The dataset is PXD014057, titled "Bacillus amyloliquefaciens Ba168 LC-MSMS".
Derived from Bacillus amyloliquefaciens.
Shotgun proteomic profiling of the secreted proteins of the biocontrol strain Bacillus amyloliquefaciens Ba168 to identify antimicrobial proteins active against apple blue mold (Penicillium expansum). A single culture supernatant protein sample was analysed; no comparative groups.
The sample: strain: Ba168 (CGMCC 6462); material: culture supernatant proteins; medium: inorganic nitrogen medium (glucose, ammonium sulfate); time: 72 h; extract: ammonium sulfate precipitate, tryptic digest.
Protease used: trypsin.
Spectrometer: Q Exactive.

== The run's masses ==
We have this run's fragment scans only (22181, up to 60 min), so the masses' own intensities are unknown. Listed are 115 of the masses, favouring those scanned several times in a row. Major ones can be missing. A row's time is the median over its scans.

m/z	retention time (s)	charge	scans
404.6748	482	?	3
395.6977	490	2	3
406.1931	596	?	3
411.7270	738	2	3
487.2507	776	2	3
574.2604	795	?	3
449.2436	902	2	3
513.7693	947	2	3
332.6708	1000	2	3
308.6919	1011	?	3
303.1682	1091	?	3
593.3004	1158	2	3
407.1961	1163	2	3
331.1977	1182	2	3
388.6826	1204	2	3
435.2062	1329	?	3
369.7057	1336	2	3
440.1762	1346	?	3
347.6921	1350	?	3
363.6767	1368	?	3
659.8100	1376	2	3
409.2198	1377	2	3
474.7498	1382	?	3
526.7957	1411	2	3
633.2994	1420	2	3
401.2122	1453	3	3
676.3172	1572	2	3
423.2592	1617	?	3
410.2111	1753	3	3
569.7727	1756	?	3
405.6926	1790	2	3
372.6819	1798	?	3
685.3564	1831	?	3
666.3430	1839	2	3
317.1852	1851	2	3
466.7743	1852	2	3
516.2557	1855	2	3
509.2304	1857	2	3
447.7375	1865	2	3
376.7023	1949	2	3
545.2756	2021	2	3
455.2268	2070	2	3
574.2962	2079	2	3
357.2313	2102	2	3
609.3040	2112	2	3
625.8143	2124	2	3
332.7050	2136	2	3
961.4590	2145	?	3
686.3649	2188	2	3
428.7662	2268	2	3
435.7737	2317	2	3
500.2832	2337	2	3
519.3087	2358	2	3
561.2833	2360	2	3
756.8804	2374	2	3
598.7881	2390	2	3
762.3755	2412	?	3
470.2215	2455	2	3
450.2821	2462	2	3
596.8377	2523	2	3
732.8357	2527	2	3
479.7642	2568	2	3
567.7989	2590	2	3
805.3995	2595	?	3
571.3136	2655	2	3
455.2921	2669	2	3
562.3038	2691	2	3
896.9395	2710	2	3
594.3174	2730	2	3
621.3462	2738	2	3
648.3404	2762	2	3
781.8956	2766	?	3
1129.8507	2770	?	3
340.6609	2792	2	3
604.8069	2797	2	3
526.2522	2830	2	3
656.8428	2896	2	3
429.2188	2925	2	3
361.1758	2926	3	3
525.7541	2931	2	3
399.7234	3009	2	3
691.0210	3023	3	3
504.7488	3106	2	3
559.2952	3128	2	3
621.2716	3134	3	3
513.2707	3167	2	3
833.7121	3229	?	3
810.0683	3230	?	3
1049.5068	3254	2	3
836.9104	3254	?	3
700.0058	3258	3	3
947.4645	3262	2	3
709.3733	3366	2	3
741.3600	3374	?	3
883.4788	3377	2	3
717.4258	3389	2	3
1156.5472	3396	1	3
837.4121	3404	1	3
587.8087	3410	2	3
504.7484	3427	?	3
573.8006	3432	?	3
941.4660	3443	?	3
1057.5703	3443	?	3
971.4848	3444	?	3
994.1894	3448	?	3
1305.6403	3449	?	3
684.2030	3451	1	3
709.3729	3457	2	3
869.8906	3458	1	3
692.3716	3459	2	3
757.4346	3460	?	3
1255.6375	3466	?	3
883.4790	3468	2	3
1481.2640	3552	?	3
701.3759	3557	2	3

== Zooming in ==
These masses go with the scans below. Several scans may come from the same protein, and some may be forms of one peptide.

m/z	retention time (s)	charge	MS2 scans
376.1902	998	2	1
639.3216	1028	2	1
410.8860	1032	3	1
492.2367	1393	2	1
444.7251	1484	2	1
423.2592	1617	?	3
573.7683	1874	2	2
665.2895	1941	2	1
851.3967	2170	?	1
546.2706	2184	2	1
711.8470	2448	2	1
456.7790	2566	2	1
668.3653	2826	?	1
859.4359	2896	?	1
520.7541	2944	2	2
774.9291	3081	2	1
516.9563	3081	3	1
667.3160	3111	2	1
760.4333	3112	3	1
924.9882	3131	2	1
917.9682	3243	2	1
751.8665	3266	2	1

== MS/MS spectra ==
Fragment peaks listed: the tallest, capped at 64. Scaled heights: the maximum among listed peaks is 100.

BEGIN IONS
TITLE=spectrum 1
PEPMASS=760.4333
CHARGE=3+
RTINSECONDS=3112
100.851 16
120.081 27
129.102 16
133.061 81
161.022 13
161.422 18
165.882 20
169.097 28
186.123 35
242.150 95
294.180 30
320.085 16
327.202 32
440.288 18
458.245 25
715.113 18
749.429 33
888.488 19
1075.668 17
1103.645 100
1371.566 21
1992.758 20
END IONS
Suggested sequence: not identified

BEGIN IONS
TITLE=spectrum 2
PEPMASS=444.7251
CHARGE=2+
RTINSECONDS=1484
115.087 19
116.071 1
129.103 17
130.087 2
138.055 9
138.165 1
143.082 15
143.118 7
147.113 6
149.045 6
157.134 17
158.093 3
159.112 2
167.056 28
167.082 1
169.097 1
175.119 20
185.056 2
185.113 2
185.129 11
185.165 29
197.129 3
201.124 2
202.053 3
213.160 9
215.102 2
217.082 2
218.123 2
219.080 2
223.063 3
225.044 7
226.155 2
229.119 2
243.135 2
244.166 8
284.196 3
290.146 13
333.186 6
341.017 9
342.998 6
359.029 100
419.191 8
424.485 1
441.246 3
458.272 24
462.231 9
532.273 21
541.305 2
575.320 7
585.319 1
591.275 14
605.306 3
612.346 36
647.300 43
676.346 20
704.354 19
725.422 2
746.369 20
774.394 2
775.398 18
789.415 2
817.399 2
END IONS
Suggested sequence: AAVDIEDR
Assignment confidence: near certain
Source protein: D-alanine aminotransferase (BKP66_04805, A0AAP7TCY2)
Assigned peaks: 175.119 -> y1; 290.146 -> y2; 419.191 -> y3; 532.273 -> y4; 647.300 -> y5; 746.369 -> y6; 817.399 -> y7; 143.082 -> b2; 158.093 -> y1-NH3; 115.087 -> a2

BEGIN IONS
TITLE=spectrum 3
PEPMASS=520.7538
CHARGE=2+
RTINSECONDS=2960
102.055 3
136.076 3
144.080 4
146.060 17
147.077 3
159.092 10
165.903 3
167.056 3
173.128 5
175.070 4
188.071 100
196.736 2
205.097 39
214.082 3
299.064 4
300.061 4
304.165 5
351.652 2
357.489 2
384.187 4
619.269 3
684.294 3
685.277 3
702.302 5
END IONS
Suggested sequence: no reliable match

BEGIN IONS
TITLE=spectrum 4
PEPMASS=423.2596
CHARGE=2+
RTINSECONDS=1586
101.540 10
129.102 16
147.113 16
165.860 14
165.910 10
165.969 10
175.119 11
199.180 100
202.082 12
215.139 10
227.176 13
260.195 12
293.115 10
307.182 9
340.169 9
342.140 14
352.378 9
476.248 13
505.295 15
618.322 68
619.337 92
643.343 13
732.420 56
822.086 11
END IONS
Suggested sequence: ILNSGTLK
Assignment confidence: very likely
Source protein: Pyruvate kinase (pyk, A0AAP3YCB4)
Assigned peaks: 147.113 -> y1; 260.195 -> y2; 505.295 -> y5; 619.337 -> y6; 732.420 -> y7; 227.176 -> b2; 129.102 -> y1-H2O; 199.180 -> a2; 202.082 -> internal-NS; 215.139 -> internal-TL

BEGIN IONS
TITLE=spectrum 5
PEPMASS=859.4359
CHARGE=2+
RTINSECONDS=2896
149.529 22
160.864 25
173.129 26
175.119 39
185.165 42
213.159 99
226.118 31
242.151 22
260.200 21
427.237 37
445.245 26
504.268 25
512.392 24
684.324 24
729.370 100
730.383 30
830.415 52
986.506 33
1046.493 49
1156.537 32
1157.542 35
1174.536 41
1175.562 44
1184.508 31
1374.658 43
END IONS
Suggested sequence: VLMTVQTDTPQDEIK
Assignment confidence: near certain
Source protein: chorismate mutase (aroH, A0A9Q3LHG1)
Assigned peaks: 260.200 -> y2; 504.268 -> y4; 729.370 -> y6; 830.415 -> y7; 1046.493 -> y9; 1174.536 -> y10; 1374.658 -> y12; 213.159 -> b2; 445.245 -> b4; 1156.537 -> y10-H2O; 1157.542 -> y10-NH3; 427.237 -> b4-H2O; 185.165 -> a2; 226.118 -> internal-PQ

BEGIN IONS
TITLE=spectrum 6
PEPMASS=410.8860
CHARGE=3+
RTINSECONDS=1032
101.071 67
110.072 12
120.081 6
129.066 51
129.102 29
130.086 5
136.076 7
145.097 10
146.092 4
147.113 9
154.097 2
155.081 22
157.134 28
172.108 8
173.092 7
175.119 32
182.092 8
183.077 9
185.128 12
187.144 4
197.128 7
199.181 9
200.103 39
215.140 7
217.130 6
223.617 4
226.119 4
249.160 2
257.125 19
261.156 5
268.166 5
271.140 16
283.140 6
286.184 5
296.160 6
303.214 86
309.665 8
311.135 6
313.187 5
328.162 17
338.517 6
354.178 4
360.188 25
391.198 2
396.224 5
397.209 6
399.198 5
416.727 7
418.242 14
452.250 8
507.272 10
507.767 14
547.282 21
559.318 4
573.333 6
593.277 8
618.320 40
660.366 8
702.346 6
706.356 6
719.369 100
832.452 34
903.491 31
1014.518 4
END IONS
Suggested sequence: AGAQAITAEDKR
Assignment confidence: near certain
Source protein: D-alanine aminotransferase (BKP66_04805, A0AAP7TCY2)
Assigned peaks: 175.119 -> y1; 303.214 -> y2; 418.242 -> y3; 547.282 -> y4; 618.320 -> y5; 309.665 -> y5 2+; 719.369 -> y6; 360.188 -> y6 2+; 832.452 -> y7; 416.727 -> y7 2+; 903.491 -> y8; 452.250 -> y8 2+; 129.066 -> b2; 200.103 -> b3; 328.162 -> b4; 399.198 -> b5; 286.184 -> y2-NH3; 702.346 -> y6-NH3; 1014.518 -> y9-NH3; 507.272 -> y9-H2O 2+; 507.767 -> y9-NH3 2+; 182.092 -> b3-H2O; 311.135 -> b4-NH3; 101.071 -> a2; 172.108 -> a3; 145.097 -> internal-TA-CO; 155.081 -> internal-TA-H2O; 157.134 -> internal-AI-CO; 173.092 -> internal-TA; 185.128 -> internal-AI; 187.144 -> internal-IT-CO; 197.128 -> internal-IT-H2O; 215.140 -> internal-IT; 257.125 -> internal-GAQ; 271.140 -> internal-AQA; 313.187 -> internal-QAI

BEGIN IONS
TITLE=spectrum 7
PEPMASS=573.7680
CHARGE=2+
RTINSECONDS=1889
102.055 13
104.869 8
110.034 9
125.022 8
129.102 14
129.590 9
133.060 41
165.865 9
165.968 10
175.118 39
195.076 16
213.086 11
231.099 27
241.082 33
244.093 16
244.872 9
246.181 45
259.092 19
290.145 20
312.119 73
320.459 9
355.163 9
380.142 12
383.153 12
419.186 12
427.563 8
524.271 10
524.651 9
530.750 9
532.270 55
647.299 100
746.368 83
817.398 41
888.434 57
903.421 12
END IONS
Relative to scan 2, the neutral mass is about 258.09 Da heavier. Shared peaks include scan 2's y1, y2, y3, y4, y5, y6 and y7.
Suggested sequence: EEAAVDIEDR
Assignment confidence: near certain
Source protein: D-alanine aminotransferase (BKP66_04805, A0AAP7TCY2)
Assigned peaks: 175.118 -> y1; 290.145 -> y2; 419.186 -> y3; 532.270 -> y4; 647.299 -> y5; 746.368 -> y6; 817.398 -> y7; 888.434 -> y8; 259.092 -> b2; 241.082 -> b2-H2O; 312.119 -> b3-H2O; 383.153 -> b4-H2O; 102.055 -> a1; 231.099 -> a2

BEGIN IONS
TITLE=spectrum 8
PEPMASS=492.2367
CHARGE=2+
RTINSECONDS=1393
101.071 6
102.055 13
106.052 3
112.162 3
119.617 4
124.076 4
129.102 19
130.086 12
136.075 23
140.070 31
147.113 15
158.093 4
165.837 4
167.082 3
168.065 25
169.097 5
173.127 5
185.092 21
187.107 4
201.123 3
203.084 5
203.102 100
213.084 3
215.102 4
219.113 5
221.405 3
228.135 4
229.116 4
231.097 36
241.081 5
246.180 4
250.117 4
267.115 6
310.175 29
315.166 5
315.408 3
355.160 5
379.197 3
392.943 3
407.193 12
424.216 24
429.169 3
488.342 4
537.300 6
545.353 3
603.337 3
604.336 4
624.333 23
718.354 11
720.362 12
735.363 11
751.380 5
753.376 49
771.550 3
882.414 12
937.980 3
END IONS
Suggested sequence: TEESLNYK
Assignment confidence: near certain
Source protein: Pyruvate kinase (pyk, A0AAP3YCB4)
Assigned peaks: 147.113 -> y1; 310.175 -> y2; 424.216 -> y3; 537.300 -> y4; 624.333 -> y5; 753.376 -> y6; 882.414 -> y7; 231.097 -> b2; 129.102 -> y1-H2O; 130.086 -> y1-NH3; 407.193 -> y3-NH3; 735.363 -> y6-H2O; 213.084 -> b2-H2O; 429.169 -> b4-H2O; 203.102 -> a2; 173.127 -> internal-SL-CO; 201.123 -> internal-SL; 228.135 -> internal-LN; 315.166 -> internal-SLN; 102.055 -> imm. E; 136.075 -> imm. Y

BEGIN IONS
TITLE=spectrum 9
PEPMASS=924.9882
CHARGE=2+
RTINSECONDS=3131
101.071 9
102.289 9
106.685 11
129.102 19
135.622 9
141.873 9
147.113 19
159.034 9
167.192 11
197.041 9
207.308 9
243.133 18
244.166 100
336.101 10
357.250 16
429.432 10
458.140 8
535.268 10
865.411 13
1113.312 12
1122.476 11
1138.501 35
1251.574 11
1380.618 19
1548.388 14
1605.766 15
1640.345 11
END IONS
Suggested sequence: ELLEEHNASDIQIIPK
Assignment confidence: very likely
Source protein: Pyruvate kinase (pyk, A0AAP3YCB4)
Assigned peaks: 147.113 -> y1; 244.166 -> y2; 357.250 -> y3; 243.133 -> b2; 865.411 -> b7; 1138.501 -> b10; 1251.574 -> b11; 129.102 -> y1-H2O; 101.071 -> imm. Q

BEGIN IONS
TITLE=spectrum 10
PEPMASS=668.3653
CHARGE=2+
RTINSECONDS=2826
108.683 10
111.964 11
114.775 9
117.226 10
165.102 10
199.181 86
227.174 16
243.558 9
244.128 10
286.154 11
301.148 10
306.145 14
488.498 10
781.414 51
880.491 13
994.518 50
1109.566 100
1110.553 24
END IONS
Suggested sequence: LIDGGVYIQTTR
Assignment confidence: very likely
Source protein: D-alanine aminotransferase (BKP66_04805, A0AAP7TCY2)
Assigned peaks: 781.414 -> y6; 880.491 -> y7; 994.518 -> y9; 1109.566 -> y10; 227.174 -> b2; 199.181 -> a2

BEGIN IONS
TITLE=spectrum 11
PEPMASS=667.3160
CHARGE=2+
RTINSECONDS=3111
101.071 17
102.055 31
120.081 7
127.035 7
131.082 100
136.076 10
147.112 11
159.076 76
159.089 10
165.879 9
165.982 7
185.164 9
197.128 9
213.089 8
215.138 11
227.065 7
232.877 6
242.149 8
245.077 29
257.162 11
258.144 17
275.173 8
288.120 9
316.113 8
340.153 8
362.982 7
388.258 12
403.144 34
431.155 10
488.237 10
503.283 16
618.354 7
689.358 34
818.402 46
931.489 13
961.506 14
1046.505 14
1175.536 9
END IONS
Suggested sequence: SAEDIEWDLQK
Assignment confidence: near certain
Source protein: D-alanine aminotransferase (BKP66_04805, A0AAP7TCY2)
Assigned peaks: 147.112 -> y1; 275.173 -> y2; 388.258 -> y3; 503.283 -> y4; 689.358 -> y5; 818.402 -> y6; 931.489 -> y7; 1046.505 -> y8; 1175.536 -> y9; 159.076 -> b2; 288.120 -> b3; 403.144 -> b4; 257.162 -> y2-H2O; 258.144 -> y2-NH3; 131.082 -> a2; 227.065 -> internal-ED-H2O; 242.149 -> internal-LQ; 245.077 -> internal-ED; 316.113 -> internal-AED; 431.155 -> internal-EWD; 101.071 -> imm. Q; 102.055 -> imm. E; 159.089 -> imm. W

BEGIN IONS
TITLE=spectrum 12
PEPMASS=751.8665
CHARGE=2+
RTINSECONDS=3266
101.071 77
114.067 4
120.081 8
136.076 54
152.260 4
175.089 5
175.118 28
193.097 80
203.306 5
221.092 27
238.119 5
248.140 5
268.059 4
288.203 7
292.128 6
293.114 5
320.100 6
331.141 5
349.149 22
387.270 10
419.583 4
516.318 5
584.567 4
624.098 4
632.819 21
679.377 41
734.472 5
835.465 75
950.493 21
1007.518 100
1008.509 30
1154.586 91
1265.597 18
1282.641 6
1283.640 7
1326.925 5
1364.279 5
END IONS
Suggested sequence: GYQFGDGVYEVIR
Assignment confidence: near certain
Source protein: D-alanine aminotransferase (BKP66_04805, A0AAP7TCY2)
Assigned peaks: 175.118 -> y1; 288.203 -> y2; 387.270 -> y3; 516.318 -> y4; 679.377 -> y5; 835.465 -> y7; 950.493 -> y8; 1007.518 -> y9; 1154.586 -> y10; 1282.641 -> y11; 221.092 -> b2; 349.149 -> b3; 1265.597 -> y11-NH3; 632.819 -> y11-H2O 2+; 331.141 -> b3-H2O; 193.097 -> a2; 292.128 -> internal-YQ; 293.114 -> internal-YE; 101.071 -> imm. Q; 120.081 -> imm. F; 136.076 -> imm. Y; 1283.640 -> y11 isotope

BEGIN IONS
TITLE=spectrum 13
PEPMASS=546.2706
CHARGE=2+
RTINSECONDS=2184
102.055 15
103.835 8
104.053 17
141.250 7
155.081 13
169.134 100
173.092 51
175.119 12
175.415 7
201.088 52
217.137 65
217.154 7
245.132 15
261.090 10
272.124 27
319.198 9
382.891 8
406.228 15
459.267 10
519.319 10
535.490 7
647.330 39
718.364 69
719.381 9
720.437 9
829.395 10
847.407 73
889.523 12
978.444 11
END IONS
Suggested sequence: LMEAGMNVAR
Assignment confidence: near certain
Source protein: Pyruvate kinase (pyk, A0AAP3YCB4)
Assigned peaks: 175.119 -> y1; 459.267 -> y4; 647.330 -> y6; 718.364 -> y7; 847.407 -> y8; 978.444 -> y9; 245.132 -> b2; 829.395 -> y8-H2O; 217.137 -> a2; 173.092 -> internal-EA-CO; 201.088 -> internal-EA; 261.090 -> internal-ME; 102.055 -> imm. E; 104.053 -> imm. M

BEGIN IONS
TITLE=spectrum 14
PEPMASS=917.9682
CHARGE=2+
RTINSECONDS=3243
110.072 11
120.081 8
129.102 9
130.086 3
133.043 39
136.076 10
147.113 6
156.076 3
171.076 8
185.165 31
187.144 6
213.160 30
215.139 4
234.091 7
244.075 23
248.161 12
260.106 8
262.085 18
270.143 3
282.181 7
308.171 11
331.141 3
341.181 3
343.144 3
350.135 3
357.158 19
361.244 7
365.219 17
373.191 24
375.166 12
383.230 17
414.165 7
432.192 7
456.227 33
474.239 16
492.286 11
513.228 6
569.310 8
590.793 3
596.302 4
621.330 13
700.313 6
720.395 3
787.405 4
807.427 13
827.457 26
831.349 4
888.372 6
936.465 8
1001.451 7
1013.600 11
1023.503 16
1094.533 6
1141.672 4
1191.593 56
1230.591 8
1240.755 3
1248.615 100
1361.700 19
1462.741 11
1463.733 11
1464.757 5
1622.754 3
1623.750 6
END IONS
Suggested sequence: IVC[Carbamidomethyl]TIGPASESVEMLTK
Assignment confidence: near certain
Source protein: Pyruvate kinase (pyk, A0AAP3YCB4)
Assigned peaks: 147.113 -> y1; 248.161 -> y2; 361.244 -> y3; 492.286 -> y4; 621.330 -> y5; 720.395 -> y6; 807.427 -> y7; 936.465 -> y8; 1023.503 -> y9; 1094.533 -> y10; 1191.593 -> y11; 596.302 -> y11 2+; 1248.615 -> y12; 1361.700 -> y13; 1462.741 -> y14; 213.160 -> b2; 373.191 -> b3; 474.239 -> b4; 129.102 -> y1-H2O; 130.086 -> y1-NH3; 456.227 -> b4-H2O; 569.310 -> b5-H2O; 185.165 -> a2; 187.144 -> internal-TI-CO; 215.139 -> internal-TI; 234.091 -> internal-C[Carbamidomethyl]T-CO; 244.075 -> internal-C[Carbamidomethyl]T-H2O; 260.106 -> internal-VC[Carbamidomethyl]; 262.085 -> internal-C[Carbamidomethyl]T; 432.192 -> internal-C[Carbamidomethyl]TIG; 133.043 -> imm. C(cam); 1463.733 -> y14 isotope

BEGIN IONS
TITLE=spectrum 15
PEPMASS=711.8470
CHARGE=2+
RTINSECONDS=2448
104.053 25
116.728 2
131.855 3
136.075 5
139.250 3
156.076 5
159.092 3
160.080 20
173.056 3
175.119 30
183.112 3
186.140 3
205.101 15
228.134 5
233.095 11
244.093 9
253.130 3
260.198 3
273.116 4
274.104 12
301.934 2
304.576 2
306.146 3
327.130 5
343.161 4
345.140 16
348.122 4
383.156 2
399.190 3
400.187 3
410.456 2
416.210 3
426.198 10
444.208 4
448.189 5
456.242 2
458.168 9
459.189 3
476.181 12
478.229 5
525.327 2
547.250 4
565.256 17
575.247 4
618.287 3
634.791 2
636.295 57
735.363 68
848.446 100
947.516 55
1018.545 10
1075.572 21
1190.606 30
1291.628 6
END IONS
Suggested sequence: MTDGAVLVASSTDR
Assignment confidence: near certain
Source protein: Pyruvate kinase (pyk, A0AAP3YCB4)
Assigned peaks: 175.119 -> y1; 478.229 -> y4; 565.256 -> y5; 636.295 -> y6; 735.363 -> y7; 848.446 -> y8; 947.516 -> y9; 1018.545 -> y10; 1075.572 -> y11; 1190.606 -> y12; 233.095 -> b2; 348.122 -> b3; 476.181 -> b5; 575.247 -> b6; 273.116 -> y2-NH3; 547.250 -> y5-H2O; 618.287 -> y6-H2O; 416.210 -> y8-NH3 2+; 458.168 -> b5-H2O; 205.101 -> a2; 448.189 -> a5; 173.056 -> internal-DG; 228.134 -> internal-GAV; 244.093 -> internal-DGA; 274.104 -> internal-TDG; 343.161 -> internal-DGAV; 345.140 -> internal-TDGA; 104.053 -> imm. M

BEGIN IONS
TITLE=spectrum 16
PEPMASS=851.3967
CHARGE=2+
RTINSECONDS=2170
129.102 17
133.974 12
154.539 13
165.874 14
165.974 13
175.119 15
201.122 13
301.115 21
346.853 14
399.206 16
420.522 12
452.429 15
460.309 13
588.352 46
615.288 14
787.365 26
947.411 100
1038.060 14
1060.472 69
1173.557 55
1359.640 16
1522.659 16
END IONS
Suggested sequence: VENGELLC[Carbamidomethyl]TATDSHR
Assignment confidence: near certain
Source protein: Beta sliding clamp (BKP66_05390, A0AAP7N8Z1)
Assigned peaks: 175.119 -> y1; 399.206 -> y3; 615.288 -> y5; 787.365 -> y7; 947.411 -> y8; 1060.472 -> y9; 1173.557 -> y10; 1359.640 -> y12; 201.122 -> a2; 301.115 -> internal-ENG

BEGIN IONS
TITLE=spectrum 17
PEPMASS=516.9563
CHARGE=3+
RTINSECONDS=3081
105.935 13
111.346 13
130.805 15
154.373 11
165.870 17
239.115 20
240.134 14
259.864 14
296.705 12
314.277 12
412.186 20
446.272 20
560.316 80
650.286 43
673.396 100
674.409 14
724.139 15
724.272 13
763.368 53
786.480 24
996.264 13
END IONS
Suggested sequence: THPANELILNGITR
Assignment confidence: very likely
Source protein: D-alanine aminotransferase (BKP66_04805, A0AAP7TCY2)
Assigned peaks: 446.272 -> y4; 560.316 -> y5; 673.396 -> y6; 786.480 -> y7; 239.115 -> b2; 650.286 -> b6; 763.368 -> b7

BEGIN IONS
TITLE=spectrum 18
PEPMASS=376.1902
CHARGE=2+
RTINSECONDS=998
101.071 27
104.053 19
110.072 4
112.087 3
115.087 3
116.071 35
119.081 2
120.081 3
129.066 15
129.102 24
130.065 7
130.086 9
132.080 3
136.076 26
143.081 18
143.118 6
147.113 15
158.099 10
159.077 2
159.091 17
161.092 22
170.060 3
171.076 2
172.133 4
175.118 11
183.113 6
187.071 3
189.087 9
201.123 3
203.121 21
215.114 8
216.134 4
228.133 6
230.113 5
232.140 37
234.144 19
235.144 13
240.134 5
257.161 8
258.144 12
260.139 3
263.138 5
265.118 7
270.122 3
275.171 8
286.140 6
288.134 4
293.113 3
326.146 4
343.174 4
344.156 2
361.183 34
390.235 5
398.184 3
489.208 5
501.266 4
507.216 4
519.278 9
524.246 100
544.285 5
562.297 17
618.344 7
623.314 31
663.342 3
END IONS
Suggested sequence: GAVYEGR
Assignment confidence: near certain
Source protein: Pyruvate kinase (pyk, A0AAP3YCB4)
Assigned peaks: 175.118 -> y1; 232.140 -> y2; 361.183 -> y3; 524.246 -> y4; 623.314 -> y5; 129.066 -> b2; 228.133 -> b3; 215.114 -> y2-NH3; 343.174 -> y3-H2O; 344.156 -> y3-NH3; 507.216 -> y4-NH3; 101.071 -> a2; 159.077 -> internal-EG-CO; 187.071 -> internal-EG; 235.144 -> internal-VY-CO; 263.138 -> internal-VY; 265.118 -> internal-YE-CO; 293.113 -> internal-YE; 112.087 -> imm. R-NH3; 136.076 -> imm. Y

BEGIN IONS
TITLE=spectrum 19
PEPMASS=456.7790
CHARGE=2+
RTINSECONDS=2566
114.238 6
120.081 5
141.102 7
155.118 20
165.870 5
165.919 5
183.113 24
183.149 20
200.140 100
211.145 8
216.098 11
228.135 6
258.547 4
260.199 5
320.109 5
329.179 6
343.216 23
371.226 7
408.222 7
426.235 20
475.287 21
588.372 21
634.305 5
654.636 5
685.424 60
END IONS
Suggested sequence: NIPLSQLK
Assignment confidence: near certain
Source protein: Rhodanese-like domain-containing protein (BKP66_13215, A0AAP7TAS7)
Assigned peaks: 260.199 -> y2; 475.287 -> y4; 588.372 -> y5; 685.424 -> y6; 343.216 -> y6 2+; 228.135 -> b2; 371.226 -> y3-NH3; 200.140 -> a2; 183.149 -> internal-IP-CO; 211.145 -> internal-IP; 216.098 -> internal-SQ; 329.179 -> internal-LSQ; 426.235 -> internal-PLSQ

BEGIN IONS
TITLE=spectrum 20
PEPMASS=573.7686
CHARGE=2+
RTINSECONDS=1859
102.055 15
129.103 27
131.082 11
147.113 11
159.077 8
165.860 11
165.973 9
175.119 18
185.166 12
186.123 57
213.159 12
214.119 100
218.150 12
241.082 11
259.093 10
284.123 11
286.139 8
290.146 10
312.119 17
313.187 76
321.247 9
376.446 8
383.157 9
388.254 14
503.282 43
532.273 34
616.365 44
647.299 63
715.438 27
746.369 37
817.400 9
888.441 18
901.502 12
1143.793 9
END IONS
The same precursor as scan 7. Shared peaks include scan 7's b2, y1, y2, y4, y5, y6, y7 and y8.
Suggested sequence: EEAAVDIEDR
Assignment confidence: near certain
Source protein: D-alanine aminotransferase (BKP66_04805, A0AAP7TCY2)
Assigned peaks: 175.119 -> y1; 290.146 -> y2; 532.273 -> y4; 647.299 -> y5; 746.369 -> y6; 817.400 -> y7; 888.441 -> y8; 259.093 -> b2; 241.082 -> b2-H2O; 312.119 -> b3-H2O; 383.157 -> b4-H2O; 102.055 -> a1; 286.139 -> internal-AVD

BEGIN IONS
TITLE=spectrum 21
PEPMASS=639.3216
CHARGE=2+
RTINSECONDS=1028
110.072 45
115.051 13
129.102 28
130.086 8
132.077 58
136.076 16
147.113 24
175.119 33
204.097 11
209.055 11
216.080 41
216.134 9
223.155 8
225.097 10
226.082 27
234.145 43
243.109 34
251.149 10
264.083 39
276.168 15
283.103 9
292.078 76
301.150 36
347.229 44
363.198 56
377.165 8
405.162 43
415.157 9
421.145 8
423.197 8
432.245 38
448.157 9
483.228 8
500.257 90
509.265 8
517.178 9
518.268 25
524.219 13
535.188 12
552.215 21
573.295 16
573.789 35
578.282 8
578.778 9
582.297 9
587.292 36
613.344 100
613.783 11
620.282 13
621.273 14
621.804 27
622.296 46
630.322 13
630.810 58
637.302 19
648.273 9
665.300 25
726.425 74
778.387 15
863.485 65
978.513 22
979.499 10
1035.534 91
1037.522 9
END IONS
Suggested sequence: unidentified

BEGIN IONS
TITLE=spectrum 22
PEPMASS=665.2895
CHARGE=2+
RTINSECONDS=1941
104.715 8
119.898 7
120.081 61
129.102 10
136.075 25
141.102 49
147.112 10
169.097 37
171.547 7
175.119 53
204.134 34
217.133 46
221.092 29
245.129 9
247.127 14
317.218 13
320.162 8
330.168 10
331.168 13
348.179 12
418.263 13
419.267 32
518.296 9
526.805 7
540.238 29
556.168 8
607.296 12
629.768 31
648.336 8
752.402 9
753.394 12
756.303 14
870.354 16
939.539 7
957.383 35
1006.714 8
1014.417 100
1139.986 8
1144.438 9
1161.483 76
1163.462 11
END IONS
Suggested sequence: APFGSNTDYSDR
Assignment confidence: near certain
Source protein: Polysaccharide deacetylase family protein (PV946_09080, A0AAP3YDW5)
Assigned peaks: 175.119 -> y1; 540.238 -> y4; 756.303 -> y6; 870.354 -> y7; 957.383 -> y8; 1014.417 -> y9; 1161.483 -> y10; 629.768 -> y11 2+; 169.097 -> b2; 1144.438 -> y10-NH3; 141.102 -> a2; 217.133 -> internal-PF-CO; 245.129 -> internal-PF; 120.081 -> imm. F; 136.075 -> imm. Y

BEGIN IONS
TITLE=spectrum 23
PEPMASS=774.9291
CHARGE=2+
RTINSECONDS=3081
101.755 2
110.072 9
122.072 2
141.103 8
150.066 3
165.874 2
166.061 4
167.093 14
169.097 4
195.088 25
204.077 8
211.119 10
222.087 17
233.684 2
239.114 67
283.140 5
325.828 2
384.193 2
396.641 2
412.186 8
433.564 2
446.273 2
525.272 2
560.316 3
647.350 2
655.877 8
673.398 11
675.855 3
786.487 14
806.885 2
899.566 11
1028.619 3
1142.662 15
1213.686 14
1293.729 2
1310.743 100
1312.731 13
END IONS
Same neutral mass as scan 17, in a different charge state and at about the same time. Shared peaks include scan 17's b2, y4, y5, y6 and y7.
Suggested sequence: THPANELILNGITR
Assignment confidence: near certain
Source protein: D-alanine aminotransferase (BKP66_04805, A0AAP7TCY2)
Assigned peaks: 446.273 -> y4; 560.316 -> y5; 673.398 -> y6; 786.487 -> y7; 899.566 -> y8; 1028.619 -> y9; 1142.662 -> y10; 1213.686 -> y11; 1310.743 -> y12; 655.877 -> y12 2+; 239.114 -> b2; 1293.729 -> y12-NH3; 211.119 -> a2; 141.103 -> internal-PA-CO; 169.097 -> internal-PA; 283.140 -> internal-PAN; 412.186 -> internal-PANE; 525.272 -> internal-PANEL; 110.072 -> imm. H

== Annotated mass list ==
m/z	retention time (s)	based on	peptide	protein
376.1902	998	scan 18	GAVYEGR	pyk
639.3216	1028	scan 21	no label	-
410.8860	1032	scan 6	AGAQAITAEDKR	D-alanine aminotransferase (A0AAP7TCY2)
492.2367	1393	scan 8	TEESLNYK	pyk
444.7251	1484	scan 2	AAVDIEDR	D-alanine aminotransferase (A0AAP7TCY2)
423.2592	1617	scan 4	ILNSGTLK	pyk
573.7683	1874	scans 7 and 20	EEAAVDIEDR	D-alanine aminotransferase (A0AAP7TCY2)
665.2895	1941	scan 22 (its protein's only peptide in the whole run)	APFGSNTDYSDR	Polysaccharide deacetylase family protein (A0AAP3YDW5) (rests on one peptide)
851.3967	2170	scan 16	VENGELLC[Carbamidomethyl]TATDSHR	Beta sliding clamp (A0AAP7N8Z1)
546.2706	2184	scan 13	LMEAGMNVAR	pyk
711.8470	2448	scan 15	MTDGAVLVASSTDR	pyk
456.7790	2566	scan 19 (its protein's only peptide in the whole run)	NIPLSQLK	Rhodanese-like domain-containing protein (A0AAP7TAS7) (rests on one peptide)
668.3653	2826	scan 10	LIDGGVYIQTTR	D-alanine aminotransferase (A0AAP7TCY2)
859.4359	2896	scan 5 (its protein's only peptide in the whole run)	VLMTVQTDTPQDEIK	aroH (rests on one peptide)
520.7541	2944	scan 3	no label	-
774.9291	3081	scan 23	THPANELILNGITR	D-alanine aminotransferase (A0AAP7TCY2)
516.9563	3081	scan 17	THPANELILNGITR	D-alanine aminotransferase (A0AAP7TCY2)
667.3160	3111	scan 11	SAEDIEWDLQK	D-alanine aminotransferase (A0AAP7TCY2)
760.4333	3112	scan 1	no label	-
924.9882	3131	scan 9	ELLEEHNASDIQIIPK	pyk
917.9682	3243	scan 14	IVC[Carbamidomethyl]TIGPASESVEMLTK	pyk
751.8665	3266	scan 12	GYQFGDGVYEVIR	D-alanine aminotransferase (A0AAP7TCY2)

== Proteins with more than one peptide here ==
- Scans 2, 6, 7, 10, 11, 12, 17, 20 and 23: 7 peptides of D-alanine aminotransferase (BKP66_04805, A0AAP7TCY2). These scans cover residues 13-35, 65-75, 82-93, 126-137 and 192-205 of its 283 residues.
- Scans 4, 8, 9, 13, 14, 15 and 18: 7 peptides of Pyruvate kinase (pyk, A0AAP3YCB4). These scans cover residues 6-32, 146-153, 205-220, 335-342, 504-517 and 575-581 of its 585 residues.